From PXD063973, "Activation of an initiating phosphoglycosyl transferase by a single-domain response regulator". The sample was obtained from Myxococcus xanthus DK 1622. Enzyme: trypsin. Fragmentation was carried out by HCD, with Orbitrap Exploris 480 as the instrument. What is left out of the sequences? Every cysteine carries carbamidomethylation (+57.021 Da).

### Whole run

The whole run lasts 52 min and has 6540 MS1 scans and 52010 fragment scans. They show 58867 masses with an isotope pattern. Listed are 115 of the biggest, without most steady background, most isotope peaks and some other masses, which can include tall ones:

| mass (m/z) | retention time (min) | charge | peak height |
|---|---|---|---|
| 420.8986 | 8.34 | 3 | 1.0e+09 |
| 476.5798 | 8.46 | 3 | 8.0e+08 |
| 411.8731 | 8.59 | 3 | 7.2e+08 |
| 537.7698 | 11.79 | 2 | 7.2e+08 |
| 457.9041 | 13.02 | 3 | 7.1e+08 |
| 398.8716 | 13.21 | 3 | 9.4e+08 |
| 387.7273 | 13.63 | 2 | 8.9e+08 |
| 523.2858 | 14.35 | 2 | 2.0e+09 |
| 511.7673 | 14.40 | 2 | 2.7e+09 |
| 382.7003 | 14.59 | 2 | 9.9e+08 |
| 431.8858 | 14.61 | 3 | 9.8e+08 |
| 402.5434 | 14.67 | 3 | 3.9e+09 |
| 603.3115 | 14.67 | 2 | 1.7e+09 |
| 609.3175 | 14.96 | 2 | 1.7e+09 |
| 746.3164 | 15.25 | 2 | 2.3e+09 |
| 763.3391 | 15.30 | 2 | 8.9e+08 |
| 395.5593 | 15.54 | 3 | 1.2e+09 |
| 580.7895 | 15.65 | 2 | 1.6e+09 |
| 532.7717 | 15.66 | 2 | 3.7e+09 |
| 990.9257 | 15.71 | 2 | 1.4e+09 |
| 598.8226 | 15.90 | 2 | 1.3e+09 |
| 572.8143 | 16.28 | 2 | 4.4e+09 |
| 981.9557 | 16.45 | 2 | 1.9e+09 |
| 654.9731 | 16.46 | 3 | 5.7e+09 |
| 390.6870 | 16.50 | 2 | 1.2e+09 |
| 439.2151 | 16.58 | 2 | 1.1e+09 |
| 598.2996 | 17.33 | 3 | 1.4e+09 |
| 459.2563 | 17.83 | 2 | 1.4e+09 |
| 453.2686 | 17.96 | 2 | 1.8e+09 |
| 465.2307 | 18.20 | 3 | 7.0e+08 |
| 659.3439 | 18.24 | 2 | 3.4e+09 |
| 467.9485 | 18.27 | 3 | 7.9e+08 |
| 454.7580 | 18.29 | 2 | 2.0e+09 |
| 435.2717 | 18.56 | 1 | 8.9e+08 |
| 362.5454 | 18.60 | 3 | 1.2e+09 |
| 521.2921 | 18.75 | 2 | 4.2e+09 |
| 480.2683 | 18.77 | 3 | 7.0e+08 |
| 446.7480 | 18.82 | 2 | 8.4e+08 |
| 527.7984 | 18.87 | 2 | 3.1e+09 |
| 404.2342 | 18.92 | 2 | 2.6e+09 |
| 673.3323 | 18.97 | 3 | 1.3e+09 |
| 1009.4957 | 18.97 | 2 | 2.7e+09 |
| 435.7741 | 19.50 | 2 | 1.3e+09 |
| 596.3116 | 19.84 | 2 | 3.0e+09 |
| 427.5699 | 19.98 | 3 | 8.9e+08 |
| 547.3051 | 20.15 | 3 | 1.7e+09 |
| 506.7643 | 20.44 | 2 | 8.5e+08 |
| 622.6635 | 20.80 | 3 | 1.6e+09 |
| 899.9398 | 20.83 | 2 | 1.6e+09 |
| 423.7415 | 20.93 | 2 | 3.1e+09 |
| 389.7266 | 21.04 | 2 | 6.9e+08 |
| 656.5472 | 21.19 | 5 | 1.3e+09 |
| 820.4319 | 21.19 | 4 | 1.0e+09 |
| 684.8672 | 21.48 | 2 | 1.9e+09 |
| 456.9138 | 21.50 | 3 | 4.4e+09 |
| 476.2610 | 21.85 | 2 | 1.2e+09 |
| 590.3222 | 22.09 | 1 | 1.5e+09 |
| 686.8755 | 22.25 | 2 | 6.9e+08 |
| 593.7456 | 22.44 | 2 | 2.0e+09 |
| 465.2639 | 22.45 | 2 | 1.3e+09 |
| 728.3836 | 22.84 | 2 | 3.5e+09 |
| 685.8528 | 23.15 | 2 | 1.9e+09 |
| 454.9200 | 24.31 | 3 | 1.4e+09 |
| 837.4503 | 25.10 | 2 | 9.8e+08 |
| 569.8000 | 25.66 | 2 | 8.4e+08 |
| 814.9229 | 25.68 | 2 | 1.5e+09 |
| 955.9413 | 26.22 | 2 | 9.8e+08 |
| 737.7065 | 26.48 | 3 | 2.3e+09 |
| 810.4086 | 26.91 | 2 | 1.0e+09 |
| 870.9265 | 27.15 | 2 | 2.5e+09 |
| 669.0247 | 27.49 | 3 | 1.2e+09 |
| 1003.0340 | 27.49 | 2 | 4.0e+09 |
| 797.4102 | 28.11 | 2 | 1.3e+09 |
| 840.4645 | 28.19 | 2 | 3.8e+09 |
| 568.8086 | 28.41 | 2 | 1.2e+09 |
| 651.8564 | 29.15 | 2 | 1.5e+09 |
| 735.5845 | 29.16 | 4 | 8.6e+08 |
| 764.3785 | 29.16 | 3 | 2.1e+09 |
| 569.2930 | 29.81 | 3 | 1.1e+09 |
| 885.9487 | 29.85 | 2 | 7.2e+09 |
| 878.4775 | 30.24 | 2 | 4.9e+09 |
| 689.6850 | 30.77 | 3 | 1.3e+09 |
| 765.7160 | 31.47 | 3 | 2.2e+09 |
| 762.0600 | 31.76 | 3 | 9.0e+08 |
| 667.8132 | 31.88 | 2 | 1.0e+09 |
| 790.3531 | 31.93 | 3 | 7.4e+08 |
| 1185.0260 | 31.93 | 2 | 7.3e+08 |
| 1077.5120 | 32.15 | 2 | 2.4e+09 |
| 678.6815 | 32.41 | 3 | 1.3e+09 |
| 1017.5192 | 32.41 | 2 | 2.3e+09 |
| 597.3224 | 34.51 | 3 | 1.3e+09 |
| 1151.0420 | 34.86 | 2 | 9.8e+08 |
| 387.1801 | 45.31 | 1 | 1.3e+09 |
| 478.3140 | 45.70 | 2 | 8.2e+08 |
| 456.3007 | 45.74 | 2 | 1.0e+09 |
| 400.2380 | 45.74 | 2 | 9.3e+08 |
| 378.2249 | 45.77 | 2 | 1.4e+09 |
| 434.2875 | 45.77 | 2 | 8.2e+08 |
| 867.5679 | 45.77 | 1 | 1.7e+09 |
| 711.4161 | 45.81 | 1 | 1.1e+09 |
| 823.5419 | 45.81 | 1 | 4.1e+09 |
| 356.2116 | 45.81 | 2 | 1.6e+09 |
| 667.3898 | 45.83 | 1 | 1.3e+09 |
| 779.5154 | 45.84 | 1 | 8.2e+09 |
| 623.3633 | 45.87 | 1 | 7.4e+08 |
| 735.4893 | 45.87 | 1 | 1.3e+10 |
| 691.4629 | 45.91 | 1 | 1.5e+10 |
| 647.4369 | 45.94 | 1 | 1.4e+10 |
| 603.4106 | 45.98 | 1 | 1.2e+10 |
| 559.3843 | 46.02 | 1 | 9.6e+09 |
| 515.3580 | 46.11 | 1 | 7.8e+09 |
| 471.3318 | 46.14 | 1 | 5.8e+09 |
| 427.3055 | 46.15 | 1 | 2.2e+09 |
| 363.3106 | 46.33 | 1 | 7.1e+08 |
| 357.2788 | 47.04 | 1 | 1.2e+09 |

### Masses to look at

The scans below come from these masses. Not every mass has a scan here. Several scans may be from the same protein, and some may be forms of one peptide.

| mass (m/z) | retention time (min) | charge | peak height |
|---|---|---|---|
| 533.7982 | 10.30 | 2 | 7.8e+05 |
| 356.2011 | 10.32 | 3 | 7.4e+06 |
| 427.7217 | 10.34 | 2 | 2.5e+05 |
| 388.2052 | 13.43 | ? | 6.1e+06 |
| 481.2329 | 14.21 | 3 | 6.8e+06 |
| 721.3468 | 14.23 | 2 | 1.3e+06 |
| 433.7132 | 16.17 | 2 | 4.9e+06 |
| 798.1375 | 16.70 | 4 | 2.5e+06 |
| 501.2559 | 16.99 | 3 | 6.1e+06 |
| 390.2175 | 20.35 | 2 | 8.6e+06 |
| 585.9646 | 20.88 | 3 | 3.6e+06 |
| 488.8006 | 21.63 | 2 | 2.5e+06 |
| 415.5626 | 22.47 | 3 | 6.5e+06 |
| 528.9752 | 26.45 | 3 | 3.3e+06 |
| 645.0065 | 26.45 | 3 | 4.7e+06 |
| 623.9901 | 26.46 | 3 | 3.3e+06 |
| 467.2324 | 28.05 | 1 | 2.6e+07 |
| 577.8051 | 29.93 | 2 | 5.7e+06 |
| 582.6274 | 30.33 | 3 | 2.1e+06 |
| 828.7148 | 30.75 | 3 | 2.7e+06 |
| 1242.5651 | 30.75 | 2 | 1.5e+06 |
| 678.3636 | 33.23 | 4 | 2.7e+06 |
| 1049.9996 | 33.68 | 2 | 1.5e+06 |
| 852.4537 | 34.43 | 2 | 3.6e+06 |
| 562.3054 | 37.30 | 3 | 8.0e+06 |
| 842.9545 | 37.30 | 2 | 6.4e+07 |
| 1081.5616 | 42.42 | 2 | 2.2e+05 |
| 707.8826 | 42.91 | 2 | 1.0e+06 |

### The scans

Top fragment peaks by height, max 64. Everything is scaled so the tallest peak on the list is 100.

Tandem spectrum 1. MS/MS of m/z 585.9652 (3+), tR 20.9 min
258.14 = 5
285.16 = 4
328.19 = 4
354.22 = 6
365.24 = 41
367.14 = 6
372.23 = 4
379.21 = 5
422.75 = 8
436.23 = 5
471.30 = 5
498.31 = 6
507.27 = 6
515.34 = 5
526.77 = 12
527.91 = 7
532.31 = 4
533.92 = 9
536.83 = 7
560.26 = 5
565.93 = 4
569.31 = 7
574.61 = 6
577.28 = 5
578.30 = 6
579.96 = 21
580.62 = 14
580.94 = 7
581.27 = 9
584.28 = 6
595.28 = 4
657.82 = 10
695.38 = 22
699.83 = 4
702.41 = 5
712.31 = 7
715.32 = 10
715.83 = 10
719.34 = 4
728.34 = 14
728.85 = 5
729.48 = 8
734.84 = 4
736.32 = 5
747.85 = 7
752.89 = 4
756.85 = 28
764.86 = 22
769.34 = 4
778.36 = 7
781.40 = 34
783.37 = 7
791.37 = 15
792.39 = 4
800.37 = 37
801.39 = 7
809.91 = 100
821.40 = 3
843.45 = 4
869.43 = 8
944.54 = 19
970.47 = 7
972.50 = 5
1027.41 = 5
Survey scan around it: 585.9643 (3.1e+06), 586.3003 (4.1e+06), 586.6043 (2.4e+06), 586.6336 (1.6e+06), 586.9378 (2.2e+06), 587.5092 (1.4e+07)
Peptide call: HGGDTLMAEDTLALRR
P(correct): 0.99
Protein: Phosphoribosylformylglycinamidine synthase (purL, Q1D9V4)
Peaks accounted for:
- y4, 515.34
- y6, 729.48
- y6 2+, 365.24
- y7 2+, 422.75
- y12 2+, 695.38
- y13 2+, 752.89
- y14 2+, 781.40
- y15 2+, 809.91
- b4, 367.14
- b6, 581.27
- b7, 712.31
- b10, 1027.41
- y4-NH3, 498.31
- y15-NH3 2+, 801.39
- parent-H2O 3+, 579.96

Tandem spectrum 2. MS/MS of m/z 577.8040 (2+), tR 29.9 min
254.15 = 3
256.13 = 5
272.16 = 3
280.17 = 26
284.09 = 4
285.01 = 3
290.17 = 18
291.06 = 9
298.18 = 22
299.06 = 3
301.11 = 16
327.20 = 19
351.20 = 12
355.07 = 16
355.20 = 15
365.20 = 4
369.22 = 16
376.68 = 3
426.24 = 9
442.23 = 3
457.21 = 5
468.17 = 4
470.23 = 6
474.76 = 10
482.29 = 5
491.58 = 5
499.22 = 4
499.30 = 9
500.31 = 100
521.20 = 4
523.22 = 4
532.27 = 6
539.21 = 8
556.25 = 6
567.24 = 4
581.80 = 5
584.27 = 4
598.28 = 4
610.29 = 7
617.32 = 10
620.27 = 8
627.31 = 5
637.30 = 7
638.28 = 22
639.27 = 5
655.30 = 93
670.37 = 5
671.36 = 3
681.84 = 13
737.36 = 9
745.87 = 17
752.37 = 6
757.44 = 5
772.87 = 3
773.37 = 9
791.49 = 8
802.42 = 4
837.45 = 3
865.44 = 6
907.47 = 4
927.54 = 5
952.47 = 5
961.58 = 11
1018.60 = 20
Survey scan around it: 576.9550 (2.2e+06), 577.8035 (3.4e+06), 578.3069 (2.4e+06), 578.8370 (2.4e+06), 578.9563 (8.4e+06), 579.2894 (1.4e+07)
Peptide call: ANDPTGVPISAL
P(correct): 0.99
Protein: Phosphoenolpyruvate carboxykinase [GTP] (pckG, Q1DCV2)
Peaks accounted for:
- y3, 290.17
- y5, 500.31
- y8, 757.44
- b3, 301.11
- b5, 499.22
- b7, 655.30
- b8, 752.37
- b9, 865.44
- b10, 952.47
- y3-H2O, 272.16
- y5-H2O, 482.29
- b3-NH3, 284.09
- b6-NH3, 539.21
- b7-H2O, 637.30
- b7-NH3, 638.28
- a7, 627.31
- a9, 837.45
- GVP internal, 254.15
- PTG internal, 256.13
- PIS-H2O internal, 280.17
- PIS internal, 298.18
- PTGV internal, 355.20
- PISA internal, 369.22

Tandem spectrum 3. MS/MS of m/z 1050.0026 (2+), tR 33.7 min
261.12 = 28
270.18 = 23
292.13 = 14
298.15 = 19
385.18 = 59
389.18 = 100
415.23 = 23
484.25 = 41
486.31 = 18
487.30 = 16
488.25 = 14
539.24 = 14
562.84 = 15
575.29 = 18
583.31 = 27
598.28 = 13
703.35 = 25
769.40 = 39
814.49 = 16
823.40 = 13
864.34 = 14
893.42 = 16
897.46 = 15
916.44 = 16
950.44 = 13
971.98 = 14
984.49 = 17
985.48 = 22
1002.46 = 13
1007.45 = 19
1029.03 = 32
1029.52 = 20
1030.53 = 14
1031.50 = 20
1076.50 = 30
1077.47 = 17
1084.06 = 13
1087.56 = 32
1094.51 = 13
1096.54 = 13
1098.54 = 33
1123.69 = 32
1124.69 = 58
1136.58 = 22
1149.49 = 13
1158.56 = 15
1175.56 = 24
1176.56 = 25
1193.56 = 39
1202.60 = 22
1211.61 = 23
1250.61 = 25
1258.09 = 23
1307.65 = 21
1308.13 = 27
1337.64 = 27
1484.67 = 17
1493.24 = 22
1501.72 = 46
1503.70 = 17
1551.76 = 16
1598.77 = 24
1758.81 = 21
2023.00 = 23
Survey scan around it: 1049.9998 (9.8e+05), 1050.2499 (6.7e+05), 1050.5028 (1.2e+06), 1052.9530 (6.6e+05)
Peptide call: GVLACGGFSYGDVLGAGGGWAK
P(correct): 0.90
Protein: Phosphoribosylformylglycinamidine synthase (purL, Q1D9V4)
Peaks accounted for:
- y6, 575.29
- y8, 703.35
- y11, 1030.53
- y12, 1087.56
- y13, 1250.61
- y14, 1337.64
- y17, 1598.77
- y18, 1758.81
- y20 2+, 971.98
- b3, 270.18

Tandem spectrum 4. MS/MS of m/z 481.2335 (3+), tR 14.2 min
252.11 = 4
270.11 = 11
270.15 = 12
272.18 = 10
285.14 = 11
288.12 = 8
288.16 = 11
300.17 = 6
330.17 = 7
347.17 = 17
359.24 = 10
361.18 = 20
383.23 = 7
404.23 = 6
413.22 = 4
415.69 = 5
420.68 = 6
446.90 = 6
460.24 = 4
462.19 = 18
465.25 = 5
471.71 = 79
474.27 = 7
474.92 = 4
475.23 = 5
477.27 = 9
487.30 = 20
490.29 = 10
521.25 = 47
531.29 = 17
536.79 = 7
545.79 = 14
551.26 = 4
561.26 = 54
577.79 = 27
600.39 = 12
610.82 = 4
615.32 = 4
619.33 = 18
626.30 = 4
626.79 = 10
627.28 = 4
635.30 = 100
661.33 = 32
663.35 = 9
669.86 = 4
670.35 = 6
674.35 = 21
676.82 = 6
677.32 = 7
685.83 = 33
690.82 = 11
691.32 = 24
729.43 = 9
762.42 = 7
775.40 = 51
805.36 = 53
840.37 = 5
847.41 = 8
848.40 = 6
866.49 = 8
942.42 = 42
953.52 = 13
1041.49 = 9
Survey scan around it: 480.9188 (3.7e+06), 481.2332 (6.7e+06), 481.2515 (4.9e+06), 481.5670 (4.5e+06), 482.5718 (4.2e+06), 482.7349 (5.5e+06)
Peptide call: ATDIVHNCGLGER
P(correct): 0.99
Protein: Phosphoribosylformylglycinamidine synthase (purL, Q1D9V4)
Peaks accounted for:
- y3, 361.18
- y4, 474.27
- y5, 531.29
- y6, 691.32
- y7, 805.36
- y8, 942.42
- y8 2+, 471.71
- y9, 1041.49
- y9 2+, 521.25
- y10 2+, 577.79
- y11 2+, 635.30
- y12 2+, 685.83
- b3, 288.12
- y11-H2O 2+, 626.30
- y11-NH3 2+, 626.79
- y12-H2O 2+, 676.82
- y12-NH3 2+, 677.32
- b3-H2O, 270.11
- b6-H2O, 619.33
- parent-H2O 3+, 475.23
- HN internal, 252.11
- TDI internal, 330.17
- DIVH internal, 465.25
Looks chimeric with: TTFHSHEIQALR/3 at m/z 480.58, with y3 359.24, y4 487.30, y5 600.39, y6 729.43, b7 840.37, y7 866.49, y8 953.52

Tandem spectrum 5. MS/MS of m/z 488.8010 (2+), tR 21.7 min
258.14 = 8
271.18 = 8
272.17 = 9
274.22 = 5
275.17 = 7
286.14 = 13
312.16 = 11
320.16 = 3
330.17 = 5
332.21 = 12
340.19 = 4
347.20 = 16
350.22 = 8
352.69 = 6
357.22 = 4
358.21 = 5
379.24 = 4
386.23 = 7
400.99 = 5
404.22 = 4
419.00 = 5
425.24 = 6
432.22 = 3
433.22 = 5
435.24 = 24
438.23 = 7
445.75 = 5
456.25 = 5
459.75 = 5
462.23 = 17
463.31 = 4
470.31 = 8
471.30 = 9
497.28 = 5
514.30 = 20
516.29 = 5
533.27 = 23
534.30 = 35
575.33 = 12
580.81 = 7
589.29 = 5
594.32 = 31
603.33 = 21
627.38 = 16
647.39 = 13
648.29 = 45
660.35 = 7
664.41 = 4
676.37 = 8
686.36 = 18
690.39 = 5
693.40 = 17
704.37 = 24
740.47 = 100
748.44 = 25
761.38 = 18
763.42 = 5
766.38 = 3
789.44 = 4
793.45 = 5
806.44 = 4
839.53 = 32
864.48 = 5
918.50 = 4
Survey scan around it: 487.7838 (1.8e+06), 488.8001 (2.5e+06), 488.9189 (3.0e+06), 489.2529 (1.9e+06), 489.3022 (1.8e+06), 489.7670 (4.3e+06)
Peptide call: HVLLPLER
P(correct): 0.95
Protein: Type II/IV secretion system protein (MXAN_2658, Q1D8Z6)
Peaks accounted for:
- y4, 514.30
- y5, 627.38
- y6, 740.47
- y7, 839.53
- b3, 350.22
- b4, 463.31
- y4-NH3, 497.28
- b3-H2O, 332.21

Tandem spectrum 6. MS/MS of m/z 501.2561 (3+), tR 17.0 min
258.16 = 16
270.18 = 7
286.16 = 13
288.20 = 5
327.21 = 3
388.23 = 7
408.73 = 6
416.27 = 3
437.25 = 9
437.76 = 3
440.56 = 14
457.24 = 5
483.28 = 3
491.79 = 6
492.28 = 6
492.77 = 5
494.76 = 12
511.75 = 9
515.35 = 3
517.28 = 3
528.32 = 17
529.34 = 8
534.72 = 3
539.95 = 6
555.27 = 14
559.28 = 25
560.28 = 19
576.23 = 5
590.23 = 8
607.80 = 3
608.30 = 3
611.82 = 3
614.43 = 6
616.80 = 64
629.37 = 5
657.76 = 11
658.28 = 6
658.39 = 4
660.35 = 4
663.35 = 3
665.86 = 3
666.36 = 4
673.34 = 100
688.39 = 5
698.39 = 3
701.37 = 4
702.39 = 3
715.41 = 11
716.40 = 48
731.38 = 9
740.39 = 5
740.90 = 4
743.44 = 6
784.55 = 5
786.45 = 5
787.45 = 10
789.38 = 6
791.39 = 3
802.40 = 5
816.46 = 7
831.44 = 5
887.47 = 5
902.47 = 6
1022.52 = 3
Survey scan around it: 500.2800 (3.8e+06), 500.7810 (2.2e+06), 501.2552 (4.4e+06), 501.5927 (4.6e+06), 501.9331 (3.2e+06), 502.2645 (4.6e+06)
Peptide call: GVLDEDRVTEAAAR
P(correct): 0.99
Protein: Type II/IV secretion system protein (MXAN_2658, Q1D8Z6)
Peaks accounted for:
- y4, 388.23
- y8 2+, 437.25
- y9 2+, 494.76
- y10 2+, 559.28
- y11 2+, 616.80
- y12 2+, 673.34
- b3, 270.18
- y11-H2O 2+, 607.80
- y11-H2O 2+ iso1, 608.30

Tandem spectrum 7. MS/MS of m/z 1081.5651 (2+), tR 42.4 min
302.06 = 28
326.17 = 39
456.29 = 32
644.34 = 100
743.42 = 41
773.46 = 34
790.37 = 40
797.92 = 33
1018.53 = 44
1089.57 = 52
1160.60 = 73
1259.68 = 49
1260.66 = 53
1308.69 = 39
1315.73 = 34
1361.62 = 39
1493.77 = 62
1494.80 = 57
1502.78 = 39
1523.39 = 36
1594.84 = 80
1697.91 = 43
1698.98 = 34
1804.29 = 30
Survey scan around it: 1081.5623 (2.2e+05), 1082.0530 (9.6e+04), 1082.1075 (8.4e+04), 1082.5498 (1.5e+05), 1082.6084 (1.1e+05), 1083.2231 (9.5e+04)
Peptide call: YDVSPVEIVAAFQVPLSN(+0.98)GR
P(correct): 0.80
Protein: Type II/IV secretion system protein (MXAN_2658, Q1D8Z6), if the peptide is right
Peaks accounted for:
- y6, 644.34
- y7, 743.42
- y9, 1018.53
- y10, 1089.57
- y11, 1160.60
- y12, 1259.68
- y16, 1697.91
- b7, 790.37
- PVE internal, 326.17

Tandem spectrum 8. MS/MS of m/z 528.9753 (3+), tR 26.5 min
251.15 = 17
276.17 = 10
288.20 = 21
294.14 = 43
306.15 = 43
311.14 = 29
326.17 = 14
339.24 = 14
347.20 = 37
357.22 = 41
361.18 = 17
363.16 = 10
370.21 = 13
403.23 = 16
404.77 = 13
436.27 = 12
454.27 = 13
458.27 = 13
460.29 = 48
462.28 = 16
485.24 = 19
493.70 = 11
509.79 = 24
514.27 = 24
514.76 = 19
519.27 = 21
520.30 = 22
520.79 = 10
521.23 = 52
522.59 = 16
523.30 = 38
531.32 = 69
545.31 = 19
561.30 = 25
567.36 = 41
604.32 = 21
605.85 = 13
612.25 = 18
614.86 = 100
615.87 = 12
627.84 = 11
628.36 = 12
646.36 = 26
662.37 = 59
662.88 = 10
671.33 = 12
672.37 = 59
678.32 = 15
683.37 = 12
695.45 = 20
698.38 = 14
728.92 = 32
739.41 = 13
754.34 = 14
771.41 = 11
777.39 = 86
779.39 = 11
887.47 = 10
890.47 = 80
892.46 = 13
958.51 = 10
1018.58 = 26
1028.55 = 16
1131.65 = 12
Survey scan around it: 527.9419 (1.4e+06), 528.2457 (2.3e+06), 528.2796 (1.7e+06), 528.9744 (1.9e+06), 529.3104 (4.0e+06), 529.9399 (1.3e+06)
Peptide call: KIDPLKLDMALATR
P(correct): 0.99
Protein: Type II/IV secretion system protein (MXAN_2658, Q1D8Z6)
Peaks accounted for:
- y2, 276.17
- y3, 347.20
- y4, 460.29
- y5, 531.32
- y6, 662.37
- y7, 777.39
- y8, 890.47
- y9, 1018.58
- y9 2+, 509.79
- y10, 1131.65
- y11 2+, 614.86
- y12 2+, 672.37
- y13 2+, 728.92
- b3, 357.22
- b4, 454.27
- b5, 567.36
- b6, 695.45
- b7 2+, 404.77
- b8 2+, 462.28
- y11-H2O 2+, 605.85
- parent-NH3 3+, 523.30
- IDP internal, 326.17
- PLK internal, 339.24

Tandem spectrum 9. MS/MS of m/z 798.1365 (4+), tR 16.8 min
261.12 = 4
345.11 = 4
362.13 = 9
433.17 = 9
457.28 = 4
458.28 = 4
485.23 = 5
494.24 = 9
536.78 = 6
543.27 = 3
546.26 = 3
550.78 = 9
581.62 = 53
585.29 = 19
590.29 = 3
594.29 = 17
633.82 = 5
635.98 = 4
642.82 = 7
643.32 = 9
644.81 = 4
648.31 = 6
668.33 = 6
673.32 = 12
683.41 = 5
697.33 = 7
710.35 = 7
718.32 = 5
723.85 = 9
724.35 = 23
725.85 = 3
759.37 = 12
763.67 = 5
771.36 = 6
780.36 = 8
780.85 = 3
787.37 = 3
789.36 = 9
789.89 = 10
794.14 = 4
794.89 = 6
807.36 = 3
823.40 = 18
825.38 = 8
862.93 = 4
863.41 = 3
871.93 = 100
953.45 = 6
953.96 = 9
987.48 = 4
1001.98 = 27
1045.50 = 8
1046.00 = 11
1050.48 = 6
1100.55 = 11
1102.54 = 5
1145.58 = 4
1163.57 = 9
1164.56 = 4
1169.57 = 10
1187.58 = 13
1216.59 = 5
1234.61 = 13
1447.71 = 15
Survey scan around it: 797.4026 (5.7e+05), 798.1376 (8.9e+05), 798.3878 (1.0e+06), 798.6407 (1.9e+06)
Peptide call: VETHNHPTAISPYPGAATGAGGEIRDEGATGR
P(correct): 0.90
Protein: Phosphoribosylformylglycinamidine synthase (purL, Q1D9V4)
Peaks accounted for:
- y6, 590.29
- y13 2+, 644.81
- y14 2+, 673.32
- y15 2+, 723.85
- y16 2+, 759.37
- y17 2+, 794.89
- y18 2+, 823.40
- y19 2+, 871.93
- y19 3+, 581.62
- y20 2+, 953.45
- y20 3+, 635.98
- y21 2+, 1001.98
- y21 3+, 668.33
- y22 2+, 1045.50
- y22 3+, 697.33
- b6, 718.32
- b9, 987.48
- b9 2+, 494.24
- b10, 1100.55
- b10 2+, 550.78
- b11, 1187.58
- b11 2+, 594.29
- b12 2+, 642.82
- b13, 1447.71
- b13 2+, 724.35
- y10-H2O 2+, 543.27
- b9-H2O 2+, 485.23
- b11-H2O, 1169.57
- b11-H2O 2+, 585.29
- b12-H2O 2+, 633.82
- b25-NH3 2+, 1234.61
- PY internal, 261.12
- b12 2+ iso1, 643.32
- y20 2+ iso1, 953.96
- y22 2+ iso1, 1046.00

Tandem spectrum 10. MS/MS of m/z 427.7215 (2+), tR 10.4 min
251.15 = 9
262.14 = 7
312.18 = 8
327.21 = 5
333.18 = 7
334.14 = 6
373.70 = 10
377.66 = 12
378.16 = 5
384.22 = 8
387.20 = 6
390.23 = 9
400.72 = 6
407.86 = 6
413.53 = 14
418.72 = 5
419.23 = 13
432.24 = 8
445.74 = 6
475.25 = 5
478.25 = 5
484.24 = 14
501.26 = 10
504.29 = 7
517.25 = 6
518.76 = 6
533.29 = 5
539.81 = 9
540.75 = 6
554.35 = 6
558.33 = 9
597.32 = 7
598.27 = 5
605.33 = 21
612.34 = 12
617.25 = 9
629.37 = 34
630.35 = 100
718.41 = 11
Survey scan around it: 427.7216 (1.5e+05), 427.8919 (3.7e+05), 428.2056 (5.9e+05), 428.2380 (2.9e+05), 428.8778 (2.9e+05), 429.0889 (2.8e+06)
Peptide call: SHPTVADK
P(correct): 0.99
Protein: Phosphoribosylformylglycinamidine synthase (purL, Q1D9V4)
Peaks accounted for:
- y2, 262.14
- y3, 333.18
- y4, 432.24
- y5, 533.29
- y6, 630.35
- y6-H2O, 612.34
- parent-H2O 2+, 418.72
- PTVAD internal, 484.24

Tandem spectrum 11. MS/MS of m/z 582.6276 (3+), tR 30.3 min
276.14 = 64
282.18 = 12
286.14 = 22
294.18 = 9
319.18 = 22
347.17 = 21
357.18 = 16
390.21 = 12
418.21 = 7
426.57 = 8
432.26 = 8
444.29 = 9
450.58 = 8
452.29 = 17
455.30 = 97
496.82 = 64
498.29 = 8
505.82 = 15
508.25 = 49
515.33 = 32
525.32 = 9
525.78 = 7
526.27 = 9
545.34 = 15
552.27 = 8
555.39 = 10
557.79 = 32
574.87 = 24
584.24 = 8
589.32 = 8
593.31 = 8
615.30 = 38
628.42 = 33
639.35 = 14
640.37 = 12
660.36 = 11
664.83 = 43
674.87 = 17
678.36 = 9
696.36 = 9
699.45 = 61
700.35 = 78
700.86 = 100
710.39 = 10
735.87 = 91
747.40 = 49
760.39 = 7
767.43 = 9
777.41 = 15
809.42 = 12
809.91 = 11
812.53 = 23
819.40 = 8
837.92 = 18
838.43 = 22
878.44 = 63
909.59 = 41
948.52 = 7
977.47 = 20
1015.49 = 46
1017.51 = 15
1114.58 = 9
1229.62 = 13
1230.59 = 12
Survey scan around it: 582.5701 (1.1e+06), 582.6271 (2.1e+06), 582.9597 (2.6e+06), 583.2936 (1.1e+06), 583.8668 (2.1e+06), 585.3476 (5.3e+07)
Peptide call: AGFAAVDVHMSDILSGR
P(correct): 0.99
Protein: Phosphoribosylformylglycinamidine synthase (purL, Q1D9V4)
Peaks accounted for:
- y3, 319.18
- y4, 432.26
- y5, 545.34
- y6, 660.36
- y7, 747.40
- y8, 878.44
- y9, 1015.49
- y9 2+, 508.25
- y10, 1114.58
- y10 2+, 557.79
- y11 2+, 615.30
- y12 2+, 664.83
- y13 2+, 700.35
- y14 2+, 735.87
- y16 2+, 837.92
- b3, 276.14
- b4, 347.17
- b5, 418.21
- a5, 390.21
- AVD internal, 286.14
- AAVD internal, 357.18
- y13 2+ iso1, 700.86
- y16 2+ iso1, 838.43

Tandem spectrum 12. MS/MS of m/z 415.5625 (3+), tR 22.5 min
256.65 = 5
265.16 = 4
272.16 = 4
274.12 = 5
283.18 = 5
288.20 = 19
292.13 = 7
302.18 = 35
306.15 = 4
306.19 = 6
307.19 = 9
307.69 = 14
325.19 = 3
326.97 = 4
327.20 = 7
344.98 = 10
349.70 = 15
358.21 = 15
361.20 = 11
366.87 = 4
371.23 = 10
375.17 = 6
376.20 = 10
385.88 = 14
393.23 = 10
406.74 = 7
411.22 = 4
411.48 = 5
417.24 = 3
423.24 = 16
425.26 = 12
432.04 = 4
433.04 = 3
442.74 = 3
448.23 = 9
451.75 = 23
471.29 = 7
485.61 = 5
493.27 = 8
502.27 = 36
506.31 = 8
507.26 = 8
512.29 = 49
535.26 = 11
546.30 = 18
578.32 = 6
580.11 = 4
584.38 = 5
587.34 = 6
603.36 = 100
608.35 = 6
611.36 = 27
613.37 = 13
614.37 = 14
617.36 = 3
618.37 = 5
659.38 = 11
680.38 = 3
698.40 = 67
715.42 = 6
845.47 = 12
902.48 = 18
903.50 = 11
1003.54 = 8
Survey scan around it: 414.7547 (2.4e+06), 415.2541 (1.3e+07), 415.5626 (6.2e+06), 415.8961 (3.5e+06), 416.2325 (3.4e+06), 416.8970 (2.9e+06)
Peptide call: AGLTGFSVSHLR
P(correct): 0.99
Protein: Phosphoribosylformylglycinamidine synthase (purL, Q1D9V4)
Peaks accounted for:
- y2, 288.20
- y3, 425.26
- y4, 512.29
- y4 2+, 256.65
- y5, 611.36
- y5 2+, 306.19
- y6, 698.40
- y6 2+, 349.70
- y7, 845.47
- y7 2+, 423.24
- y8, 902.48
- y8 2+, 451.75
- y9, 1003.54
- y9 2+, 502.27
- y6-H2O, 680.38
- y8-H2O 2+, 442.74
- y9-H2O 2+, 493.27
- y11-H2O 2+, 578.32
- b4-H2O, 325.19
- GLT internal, 272.16
- GFS-H2O internal, 274.12
- GFS internal, 292.13
- TGF internal, 306.15

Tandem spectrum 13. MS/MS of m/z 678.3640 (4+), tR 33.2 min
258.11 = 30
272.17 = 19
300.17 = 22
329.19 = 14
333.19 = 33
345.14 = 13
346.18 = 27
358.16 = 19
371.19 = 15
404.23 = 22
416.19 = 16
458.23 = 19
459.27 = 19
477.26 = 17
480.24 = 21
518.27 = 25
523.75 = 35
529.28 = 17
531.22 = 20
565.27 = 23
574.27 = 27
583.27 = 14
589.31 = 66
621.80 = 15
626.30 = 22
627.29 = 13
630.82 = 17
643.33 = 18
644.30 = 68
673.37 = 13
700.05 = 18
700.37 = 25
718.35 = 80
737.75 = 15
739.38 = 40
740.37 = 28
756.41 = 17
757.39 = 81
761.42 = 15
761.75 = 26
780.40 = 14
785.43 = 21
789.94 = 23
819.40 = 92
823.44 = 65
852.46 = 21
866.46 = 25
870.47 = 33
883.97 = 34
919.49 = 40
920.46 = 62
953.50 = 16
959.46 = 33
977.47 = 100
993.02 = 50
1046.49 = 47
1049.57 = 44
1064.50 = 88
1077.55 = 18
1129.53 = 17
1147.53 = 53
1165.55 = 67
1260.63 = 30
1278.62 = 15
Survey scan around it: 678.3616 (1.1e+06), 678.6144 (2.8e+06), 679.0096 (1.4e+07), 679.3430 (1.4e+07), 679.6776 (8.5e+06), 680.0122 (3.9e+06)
Peptide call: LEDAAILFAGHTPRPFTTVDVLGGGR
P(correct): 0.90
Protein: Phosphoribosylformylglycinamidine synthase (purL, Q1D9V4)
Peaks accounted for:
- y4, 346.18
- y5, 459.27
- y7, 673.37
- y17 2+, 883.97
- y19 2+, 993.02
- y20 2+, 1049.57
- y20 3+, 700.05
- y21 3+, 737.75
- y22 3+, 761.42
- y24 3+, 823.44
- y25 3+, 866.46
- b3, 358.16
- b17 2+, 919.49
- y22 3+ iso1, 761.75
Looks chimeric with: INTQWLLTSGTTEANAWK/3 at m/z 678.68, with y2 333.19, y3 404.23, y4 518.27, y5 589.31, y6 718.35, b6 756.41, y7 819.40, y8 920.46, y9 977.47, y10 1064.50, y11 1165.55

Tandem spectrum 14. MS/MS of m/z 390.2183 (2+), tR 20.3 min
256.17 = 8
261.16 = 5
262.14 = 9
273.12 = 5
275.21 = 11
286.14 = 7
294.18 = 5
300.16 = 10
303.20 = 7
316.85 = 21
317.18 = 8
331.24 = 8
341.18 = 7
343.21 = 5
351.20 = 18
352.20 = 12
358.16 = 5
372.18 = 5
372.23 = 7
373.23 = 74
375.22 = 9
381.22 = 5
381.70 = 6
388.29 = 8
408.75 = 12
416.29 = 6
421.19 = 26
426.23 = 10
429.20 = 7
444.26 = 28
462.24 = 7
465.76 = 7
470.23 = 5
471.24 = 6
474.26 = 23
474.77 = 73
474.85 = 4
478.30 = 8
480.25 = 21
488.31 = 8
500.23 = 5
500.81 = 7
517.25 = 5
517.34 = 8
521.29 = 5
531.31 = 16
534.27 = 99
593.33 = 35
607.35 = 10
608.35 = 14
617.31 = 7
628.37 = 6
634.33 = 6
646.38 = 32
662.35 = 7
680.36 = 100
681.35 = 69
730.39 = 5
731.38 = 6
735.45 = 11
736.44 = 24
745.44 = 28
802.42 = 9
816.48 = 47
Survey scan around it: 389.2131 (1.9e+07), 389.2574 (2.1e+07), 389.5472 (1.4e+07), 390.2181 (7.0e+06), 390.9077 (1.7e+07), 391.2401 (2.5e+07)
Peptide call: VSLEGFK
P(correct): 0.90
Protein: Phosphoribosylformylglycinamidine synthase (purL, Q1D9V4)
Peaks accounted for:
- y2, 294.18
- y3, 351.20
- y4, 480.25
- y5, 593.33
- y6, 680.36
- y4-H2O, 462.24
- y6-H2O, 662.35
- parent-H2O 2+, 381.22
- parent-NH3 2+, 381.70

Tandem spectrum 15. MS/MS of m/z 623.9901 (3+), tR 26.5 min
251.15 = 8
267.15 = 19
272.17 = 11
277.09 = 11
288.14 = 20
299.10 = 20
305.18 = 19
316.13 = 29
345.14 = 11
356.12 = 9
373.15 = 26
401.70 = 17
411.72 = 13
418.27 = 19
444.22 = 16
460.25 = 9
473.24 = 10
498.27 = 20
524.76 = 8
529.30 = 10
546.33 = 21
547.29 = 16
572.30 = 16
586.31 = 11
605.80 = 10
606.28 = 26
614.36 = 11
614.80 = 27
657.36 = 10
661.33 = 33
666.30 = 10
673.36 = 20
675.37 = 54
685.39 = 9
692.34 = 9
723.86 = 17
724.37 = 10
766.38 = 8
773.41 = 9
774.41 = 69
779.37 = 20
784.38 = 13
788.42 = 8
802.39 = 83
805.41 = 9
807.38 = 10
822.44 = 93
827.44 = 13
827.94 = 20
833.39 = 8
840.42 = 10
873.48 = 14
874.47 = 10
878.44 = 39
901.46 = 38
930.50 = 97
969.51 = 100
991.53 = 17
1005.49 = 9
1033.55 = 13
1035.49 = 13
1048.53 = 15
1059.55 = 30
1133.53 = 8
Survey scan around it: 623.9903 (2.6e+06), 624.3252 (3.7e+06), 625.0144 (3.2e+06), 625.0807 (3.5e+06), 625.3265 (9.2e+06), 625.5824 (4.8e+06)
Peptide call: SELKSQEVFFEQLGTK
P(correct): 0.99
Protein: Phosphoenolpyruvate carboxykinase [GTP] (pckG, Q1DCV2)
Peaks accounted for:
- y3, 305.18
- y4, 418.27
- y5, 546.33
- y6, 675.37
- y7, 822.44
- y7 2+, 411.72
- y8, 969.51
- y14 2+, 827.44
- b6, 673.36
- b7, 802.39
- b7 2+, 401.70
- b8, 901.46
- b9, 1048.53
- b9 2+, 524.76
- y5-NH3, 529.30
- y6-H2O, 657.36
- y7-NH3, 805.41
- b7-H2O, 784.38
- SQE internal, 345.14
- KSQE internal, 473.24
- y14 2+ iso1, 827.94

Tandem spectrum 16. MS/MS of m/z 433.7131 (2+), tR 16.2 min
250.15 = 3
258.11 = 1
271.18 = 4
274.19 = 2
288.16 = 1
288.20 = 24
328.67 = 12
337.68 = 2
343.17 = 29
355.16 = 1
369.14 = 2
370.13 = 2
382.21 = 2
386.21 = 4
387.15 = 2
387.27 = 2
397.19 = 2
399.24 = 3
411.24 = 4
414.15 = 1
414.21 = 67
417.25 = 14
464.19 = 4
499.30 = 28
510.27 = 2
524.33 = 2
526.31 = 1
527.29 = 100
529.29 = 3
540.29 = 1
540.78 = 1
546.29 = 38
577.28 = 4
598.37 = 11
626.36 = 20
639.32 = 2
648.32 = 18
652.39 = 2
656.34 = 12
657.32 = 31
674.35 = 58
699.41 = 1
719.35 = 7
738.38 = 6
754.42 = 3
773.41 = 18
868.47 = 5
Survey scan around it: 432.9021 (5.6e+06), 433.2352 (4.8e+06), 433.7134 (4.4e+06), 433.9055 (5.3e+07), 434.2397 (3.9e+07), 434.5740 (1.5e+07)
Peptide call: FAALCER
P(correct): 0.90
Protein: Phosphoribosylformylglycinamidine synthase (purL, Q1D9V4)
Peaks accounted for:
- y3, 464.19
- y4, 577.28
- y5, 648.32
- y6, 719.35
Looks chimeric with: RADAIVQEEIR/3 at m/z 433.91, with y2 288.20, b3 343.17, b4 414.21, y3 417.25, b5 527.29, y4 546.29, b6 626.36, y5 674.35, b7 754.42, y6 773.41

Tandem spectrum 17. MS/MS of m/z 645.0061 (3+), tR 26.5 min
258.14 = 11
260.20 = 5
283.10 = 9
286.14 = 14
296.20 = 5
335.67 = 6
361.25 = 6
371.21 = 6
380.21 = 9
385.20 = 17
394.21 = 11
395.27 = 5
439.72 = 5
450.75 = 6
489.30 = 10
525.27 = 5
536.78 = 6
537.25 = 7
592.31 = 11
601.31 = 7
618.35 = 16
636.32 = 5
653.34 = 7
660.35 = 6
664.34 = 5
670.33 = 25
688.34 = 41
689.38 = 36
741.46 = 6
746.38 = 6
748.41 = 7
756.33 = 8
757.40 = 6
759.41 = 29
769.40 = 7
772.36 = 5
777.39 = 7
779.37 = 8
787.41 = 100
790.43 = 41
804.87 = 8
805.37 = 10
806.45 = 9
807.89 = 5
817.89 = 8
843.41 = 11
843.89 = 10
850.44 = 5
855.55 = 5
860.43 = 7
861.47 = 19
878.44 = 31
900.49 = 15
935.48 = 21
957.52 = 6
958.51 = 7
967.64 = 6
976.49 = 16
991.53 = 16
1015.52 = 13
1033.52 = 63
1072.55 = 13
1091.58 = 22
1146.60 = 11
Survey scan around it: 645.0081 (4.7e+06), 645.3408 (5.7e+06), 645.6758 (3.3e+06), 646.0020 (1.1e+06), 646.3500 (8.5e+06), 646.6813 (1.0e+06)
Peptide call: ERAPFSVLGDATAEQTLK
P(correct): 0.99
Protein: Phosphoribosylformylglycinamidine synthase (purL, Q1D9V4)
Peaks accounted for:
- y2, 260.20
- y3, 361.25
- y4, 489.30
- y5, 618.35
- y6, 689.38
- y7, 790.43
- y8, 861.47
- y9, 976.49
- y10, 1033.52
- y11, 1146.60
- b5, 601.31
- b6, 688.34
- b7, 787.41
- b7 2+, 394.21
- b8, 900.49
- b8 2+, 450.75
- b9, 957.52
- b10, 1072.55
- b10 2+, 536.78
- y10-H2O, 1015.52
- b6-H2O, 670.33
- b6-H2O 2+, 335.67
- b7-H2O, 769.40
- b7-H2O 2+, 385.20
- a6, 660.35
- a7, 759.41
- LGD internal, 286.14

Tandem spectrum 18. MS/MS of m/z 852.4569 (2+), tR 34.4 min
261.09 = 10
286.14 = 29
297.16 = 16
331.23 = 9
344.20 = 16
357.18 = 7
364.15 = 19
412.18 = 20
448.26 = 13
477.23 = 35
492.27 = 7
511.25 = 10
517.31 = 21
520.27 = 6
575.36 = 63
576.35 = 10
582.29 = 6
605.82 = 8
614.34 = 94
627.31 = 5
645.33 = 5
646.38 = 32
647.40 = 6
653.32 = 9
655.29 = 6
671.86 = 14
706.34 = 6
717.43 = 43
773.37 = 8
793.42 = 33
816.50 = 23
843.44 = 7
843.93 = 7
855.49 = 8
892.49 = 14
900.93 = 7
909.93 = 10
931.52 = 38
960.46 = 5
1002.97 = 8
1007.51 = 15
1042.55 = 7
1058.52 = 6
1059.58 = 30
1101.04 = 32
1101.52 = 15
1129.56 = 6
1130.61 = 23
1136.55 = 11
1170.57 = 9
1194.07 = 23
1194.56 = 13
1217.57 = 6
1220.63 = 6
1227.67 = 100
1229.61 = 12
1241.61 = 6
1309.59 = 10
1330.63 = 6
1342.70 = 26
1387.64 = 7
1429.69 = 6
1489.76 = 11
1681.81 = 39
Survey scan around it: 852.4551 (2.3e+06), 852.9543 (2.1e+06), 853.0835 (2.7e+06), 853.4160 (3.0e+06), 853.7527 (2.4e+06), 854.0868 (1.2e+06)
Peptide call: LTFDPAQDVAAPFIAK
P(correct): 0.99
Protein: Phosphoribosylformylglycinamidine synthase (purL, Q1D9V4)
Peaks accounted for:
- y3, 331.23
- y5, 575.36
- y6, 646.38
- y7, 717.43
- y8, 816.50
- y9, 931.52
- y10, 1059.58
- y11, 1130.61
- y12, 1227.67
- y12 2+, 614.34
- y13, 1342.70
- y13 2+, 671.86
- y14, 1489.76
- b4, 477.23
- b6, 645.33
- b10, 1058.52
- b11, 1129.56
- y10-NH3, 1042.55
- y12-NH3 2+, 605.82
- b3-H2O, 344.20
- b6-H2O, 627.31
- parent-H2O 2+, 843.44
- parent-NH3 2+, 843.93
- PAQ internal, 297.16
- TFD internal, 364.15
- DPAQ internal, 412.18
- PAQDV internal, 511.25
Looks chimeric with: VADAPVWHPDVEAYDVFEGATLR/3 at m/z 853.08, with b3 286.14, b4 357.18, y5 517.31, y7 793.42, y8 892.49, y9 1007.51, y10 1170.57, y11 1241.61, y15 1681.81

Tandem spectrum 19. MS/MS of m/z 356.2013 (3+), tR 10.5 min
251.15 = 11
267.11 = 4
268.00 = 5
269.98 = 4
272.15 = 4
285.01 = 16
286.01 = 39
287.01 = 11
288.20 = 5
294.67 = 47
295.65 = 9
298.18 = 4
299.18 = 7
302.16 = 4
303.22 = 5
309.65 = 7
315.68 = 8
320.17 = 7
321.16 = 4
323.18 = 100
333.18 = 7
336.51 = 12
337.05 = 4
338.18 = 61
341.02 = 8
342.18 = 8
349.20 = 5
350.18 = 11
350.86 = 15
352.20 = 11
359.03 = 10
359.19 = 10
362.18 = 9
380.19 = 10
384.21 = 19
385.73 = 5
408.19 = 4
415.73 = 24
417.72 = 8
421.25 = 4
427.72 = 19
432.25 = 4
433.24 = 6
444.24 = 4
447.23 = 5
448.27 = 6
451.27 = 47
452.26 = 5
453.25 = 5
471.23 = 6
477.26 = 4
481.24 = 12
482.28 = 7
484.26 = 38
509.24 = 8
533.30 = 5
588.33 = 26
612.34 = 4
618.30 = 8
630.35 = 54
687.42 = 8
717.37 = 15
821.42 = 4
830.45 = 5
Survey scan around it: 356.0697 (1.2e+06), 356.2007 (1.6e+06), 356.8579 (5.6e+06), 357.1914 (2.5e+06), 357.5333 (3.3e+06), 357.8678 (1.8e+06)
Relative to scan 10, this peptide measures about 212.15 Da heavier. Recurring here: scan 10's y3, y4, y5 and y6.
Peptide call: VLSHPTVADK
P(correct): 0.99
Protein: Phosphoribosylformylglycinamidine synthase (purL, Q1D9V4)
Peaks accounted for:
- y3, 333.18
- y4, 432.25
- y5, 533.30
- y6, 630.35
- y6 2+, 315.68
- y7 2+, 384.21
- y8 2+, 427.72
- y9 2+, 484.26
- y6-H2O, 612.34
Looks chimeric with: THLEHIYR/3 at m/z 356.86, with y2 338.18, b3 352.20, y3 451.27, b4 481.24, b5 618.30, y5 717.37, y6 830.45

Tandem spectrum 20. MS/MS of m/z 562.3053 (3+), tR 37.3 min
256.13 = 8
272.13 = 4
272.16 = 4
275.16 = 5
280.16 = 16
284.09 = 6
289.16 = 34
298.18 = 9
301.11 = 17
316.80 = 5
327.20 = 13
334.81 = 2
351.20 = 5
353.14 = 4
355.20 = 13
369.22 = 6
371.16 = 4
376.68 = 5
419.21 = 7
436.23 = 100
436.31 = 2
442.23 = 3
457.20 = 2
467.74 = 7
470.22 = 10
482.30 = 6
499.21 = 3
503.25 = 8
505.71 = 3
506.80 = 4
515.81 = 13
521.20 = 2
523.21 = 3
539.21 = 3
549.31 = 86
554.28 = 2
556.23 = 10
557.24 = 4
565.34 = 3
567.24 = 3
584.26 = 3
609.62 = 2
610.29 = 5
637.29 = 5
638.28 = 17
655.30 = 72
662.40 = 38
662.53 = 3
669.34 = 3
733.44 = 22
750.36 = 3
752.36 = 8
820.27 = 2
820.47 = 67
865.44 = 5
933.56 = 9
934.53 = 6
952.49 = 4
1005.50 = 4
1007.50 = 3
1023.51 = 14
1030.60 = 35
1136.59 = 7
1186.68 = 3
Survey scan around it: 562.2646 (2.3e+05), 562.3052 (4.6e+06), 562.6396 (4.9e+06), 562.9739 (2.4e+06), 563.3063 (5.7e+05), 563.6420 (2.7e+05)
Compared with scan 2, this peptide measures about 530.30 Da heavier. Shared peaks include that scan's b3, b5, b7, b8 and b9. Moved by the same mass: scan 2's y3 to 820.47 (y8 here), y5 to 1030.60 (y10 here).
Peptide call: ANDPTGVPISALIFGGR
P(correct): 0.99
Protein: Phosphoenolpyruvate carboxykinase [GTP] (pckG, Q1DCV2)
Peaks accounted for:
- y3, 289.16
- y4, 436.23
- y5, 549.31
- y5 2+, 275.16
- y6, 662.40
- y7, 733.44
- y8, 820.47
- y9, 933.56
- y10, 1030.60
- y10 2+, 515.81
- y11 2+, 565.34
- b3, 301.11
- b5, 499.21
- b6, 556.23
- b7, 655.30
- b8, 752.36
- b9, 865.44
- b11, 1023.51
- b12, 1136.59
- y3-NH3, 272.13
- y4-NH3, 419.21
- y10-H2O 2+, 506.80
- b3-NH3, 284.09
- b6-NH3, 539.21
- b7-H2O, 637.29
- b7-NH3, 638.28
- b11-H2O, 1005.50
- PTG internal, 256.13
- PIS-H2O internal, 280.16
- PIS internal, 298.18
- PTGV internal, 355.20
- PISA internal, 369.22
- DPTG internal, 371.16
- PISAL internal, 482.30

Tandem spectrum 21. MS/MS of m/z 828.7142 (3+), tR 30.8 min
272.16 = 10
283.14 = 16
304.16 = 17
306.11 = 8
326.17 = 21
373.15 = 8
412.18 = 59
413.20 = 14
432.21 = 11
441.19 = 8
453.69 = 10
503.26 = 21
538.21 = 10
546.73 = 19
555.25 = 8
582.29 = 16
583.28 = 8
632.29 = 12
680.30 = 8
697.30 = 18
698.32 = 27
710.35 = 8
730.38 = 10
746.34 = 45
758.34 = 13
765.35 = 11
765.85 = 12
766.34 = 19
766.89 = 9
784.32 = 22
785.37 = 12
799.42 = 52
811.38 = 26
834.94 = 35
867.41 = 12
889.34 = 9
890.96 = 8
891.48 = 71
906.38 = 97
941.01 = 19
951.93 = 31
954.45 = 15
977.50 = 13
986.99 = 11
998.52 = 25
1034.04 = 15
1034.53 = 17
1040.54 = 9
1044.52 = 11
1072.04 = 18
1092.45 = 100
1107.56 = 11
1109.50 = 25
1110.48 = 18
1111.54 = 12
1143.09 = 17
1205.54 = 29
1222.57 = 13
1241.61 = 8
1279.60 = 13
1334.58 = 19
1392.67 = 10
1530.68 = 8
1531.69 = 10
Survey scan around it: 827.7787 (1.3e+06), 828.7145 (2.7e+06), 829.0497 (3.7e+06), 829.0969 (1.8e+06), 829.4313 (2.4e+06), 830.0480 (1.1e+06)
Peptide call: AVPNAEPGMSPVEIWCNEAQER
P(correct): 0.99
Protein: Phosphoribosylformylglycinamidine synthase (purL, Q1D9V4)
Peaks accounted for:
- y2, 304.16
- y4, 503.26
- y5, 632.29
- y6, 746.34
- y7, 906.38
- y7 2+, 453.69
- y8, 1092.45
- y8 2+, 546.73
- y9, 1205.54
- y10, 1334.58
- y12 2+, 765.85
- y16 2+, 951.93
- b6, 582.29
- b9, 867.41
- b10, 954.45
- b13, 1279.60
- b14, 1392.67
- y7-NH3, 889.34
- y8-NH3 2+, 538.21
- PNA internal, 283.14
- PVE internal, 326.17
- PGMS internal, 373.15
- PNAE internal, 412.18
- PVEIWC internal, 785.37

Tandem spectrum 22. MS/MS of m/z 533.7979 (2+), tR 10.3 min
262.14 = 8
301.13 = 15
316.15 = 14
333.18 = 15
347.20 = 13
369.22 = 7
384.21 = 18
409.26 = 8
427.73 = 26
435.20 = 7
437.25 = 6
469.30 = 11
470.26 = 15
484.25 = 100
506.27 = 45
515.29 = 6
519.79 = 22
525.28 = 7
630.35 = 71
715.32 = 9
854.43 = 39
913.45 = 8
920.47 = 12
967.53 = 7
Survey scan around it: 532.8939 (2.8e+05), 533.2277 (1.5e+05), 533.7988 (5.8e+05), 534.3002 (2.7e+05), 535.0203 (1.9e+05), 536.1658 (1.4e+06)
Same neutral mass as scan 19, in a different charge state and at about the same time. The peaks in common include scan 19's y3, y6, y7 2+ and y8 2+.
Peptide call: VLSHPTVADK
P(correct): 0.99
Protein: Phosphoribosylformylglycinamidine synthase (purL, Q1D9V4)
Peaks accounted for:
- y2, 262.14
- y3, 333.18
- y6, 630.35
- y7 2+, 384.21
- y8, 854.43
- y8 2+, 427.73
- y9, 967.53
- b4, 437.25
- b9, 920.47
- y3-NH3, 316.15
- y5-H2O, 515.29
- a4, 409.26
- parent-NH3 2+, 525.28
- PTVA internal, 369.22

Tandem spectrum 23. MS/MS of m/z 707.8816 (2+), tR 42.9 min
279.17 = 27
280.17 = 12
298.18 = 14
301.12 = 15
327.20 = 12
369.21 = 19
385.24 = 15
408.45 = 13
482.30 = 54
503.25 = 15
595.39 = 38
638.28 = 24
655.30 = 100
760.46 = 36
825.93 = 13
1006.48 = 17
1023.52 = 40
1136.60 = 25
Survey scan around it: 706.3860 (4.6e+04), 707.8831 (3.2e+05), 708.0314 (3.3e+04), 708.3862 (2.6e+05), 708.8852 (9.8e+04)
Against scan 2, the neutral mass is about 260.16 Da heavier. Shared peaks include that scan's b3 and b7. Shifted by that mass: scan 2's y5 to 760.46 (y7 here).
Peptide call: ANDPTGVPISALIF
P(correct): 0.85
Protein: Phosphoenolpyruvate carboxykinase [GTP] (pckG, Q1DCV2)
Peaks accounted for:
- y2, 279.17
- y7, 760.46
- b3, 301.12
- b7, 655.30
- b11, 1023.52
- b12, 1136.60
- b7-NH3, 638.28
- b11-NH3, 1006.48
- PIS-H2O internal, 280.17
- PIS internal, 298.18
- PISA internal, 369.21
- ISAL internal, 385.24
- PISAL internal, 482.30
- PISALI internal, 595.39

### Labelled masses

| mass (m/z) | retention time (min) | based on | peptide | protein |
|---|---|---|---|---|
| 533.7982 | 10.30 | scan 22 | VLSHPTVADK | purL |
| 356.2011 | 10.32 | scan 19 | VLSHPTVADK | purL |
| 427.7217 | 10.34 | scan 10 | SHPTVADK | purL |
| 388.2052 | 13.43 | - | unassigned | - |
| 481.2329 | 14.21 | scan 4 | ATDIVHNCGLGER | purL |
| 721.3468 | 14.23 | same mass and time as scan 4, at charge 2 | ATDIVHNCGLGER | purL |
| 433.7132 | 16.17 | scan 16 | FAALCER | purL |
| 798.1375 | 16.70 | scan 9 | VETHNHPTAISPYPGAATGAGGEIRDEGATGR | purL |
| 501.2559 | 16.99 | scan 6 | GVLDEDRVTEAAAR | Type II/IV secretion system protein (Q1D8Z6) |
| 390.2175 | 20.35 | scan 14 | VSLEGFK | purL |
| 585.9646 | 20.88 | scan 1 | HGGDTLMAEDTLALRR | purL |
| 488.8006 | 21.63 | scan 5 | HVLLPLER | Type II/IV secretion system protein (Q1D8Z6) |
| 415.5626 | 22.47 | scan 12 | AGLTGFSVSHLR | purL |
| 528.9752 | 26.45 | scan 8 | KIDPLKLDMALATR | Type II/IV secretion system protein (Q1D8Z6) |
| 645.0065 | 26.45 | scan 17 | ERAPFSVLGDATAEQTLK | purL |
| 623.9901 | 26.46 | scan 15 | SELKSQEVFFEQLGTK | pckG |
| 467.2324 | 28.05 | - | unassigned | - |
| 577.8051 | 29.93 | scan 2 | ANDPTGVPISAL | pckG |
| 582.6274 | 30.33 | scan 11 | AGFAAVDVHMSDILSGR | purL |
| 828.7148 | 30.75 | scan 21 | AVPNAEPGMSPVEIWCNEAQER | purL |
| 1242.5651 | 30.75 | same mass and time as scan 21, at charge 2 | AVPNAEPGMSPVEIWCNEAQER | purL |
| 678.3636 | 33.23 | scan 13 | LEDAAILFAGHTPRPFTTVDVLGGGR | purL |
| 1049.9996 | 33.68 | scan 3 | GVLACGGFSYGDVLGAGGGWAK | purL |
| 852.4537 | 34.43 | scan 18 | LTFDPAQDVAAPFIAK | purL |
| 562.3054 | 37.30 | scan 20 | ANDPTGVPISALIFGGR | pckG |
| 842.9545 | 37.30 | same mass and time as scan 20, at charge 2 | ANDPTGVPISALIFGGR | pckG |
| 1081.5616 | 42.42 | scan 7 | YDVSPVEIVAAFQVPLSN(+0.98)GR (uncertain) | Type II/IV secretion system protein (Q1D8Z6), if the peptide is right |
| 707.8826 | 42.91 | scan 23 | ANDPTGVPISALIF | pckG |

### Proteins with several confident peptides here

- Scans 1, 3, 4, 9, 10, 11, 12, 13, 14, 16, 17, 18, 19, 21 and 22: 14 peptides of Phosphoribosylformylglycinamidine synthase (purL, Q1D9V4). These scans cover residues 90-102, 146-171, 296-327, 333-344, 532-553, 566-590, 642-651, 972-987, 1025-1040 and 1067-1112 of its 1299 residues.
- Scans 2, 15, 20 and 23: 4 peptides of Phosphoenolpyruvate carboxykinase [GTP] (pckG, Q1DCV2). These scans cover residues 395-411 and 564-579 of its 597 residues.
- Scans 5, 6 and 8: 3 peptides of Type II/IV secretion system protein (MXAN_2658, Q1D8Z6). These scans cover residues 90-103, 111-124 and 134-141 of its 615 residues. Scan 7 may belong here too.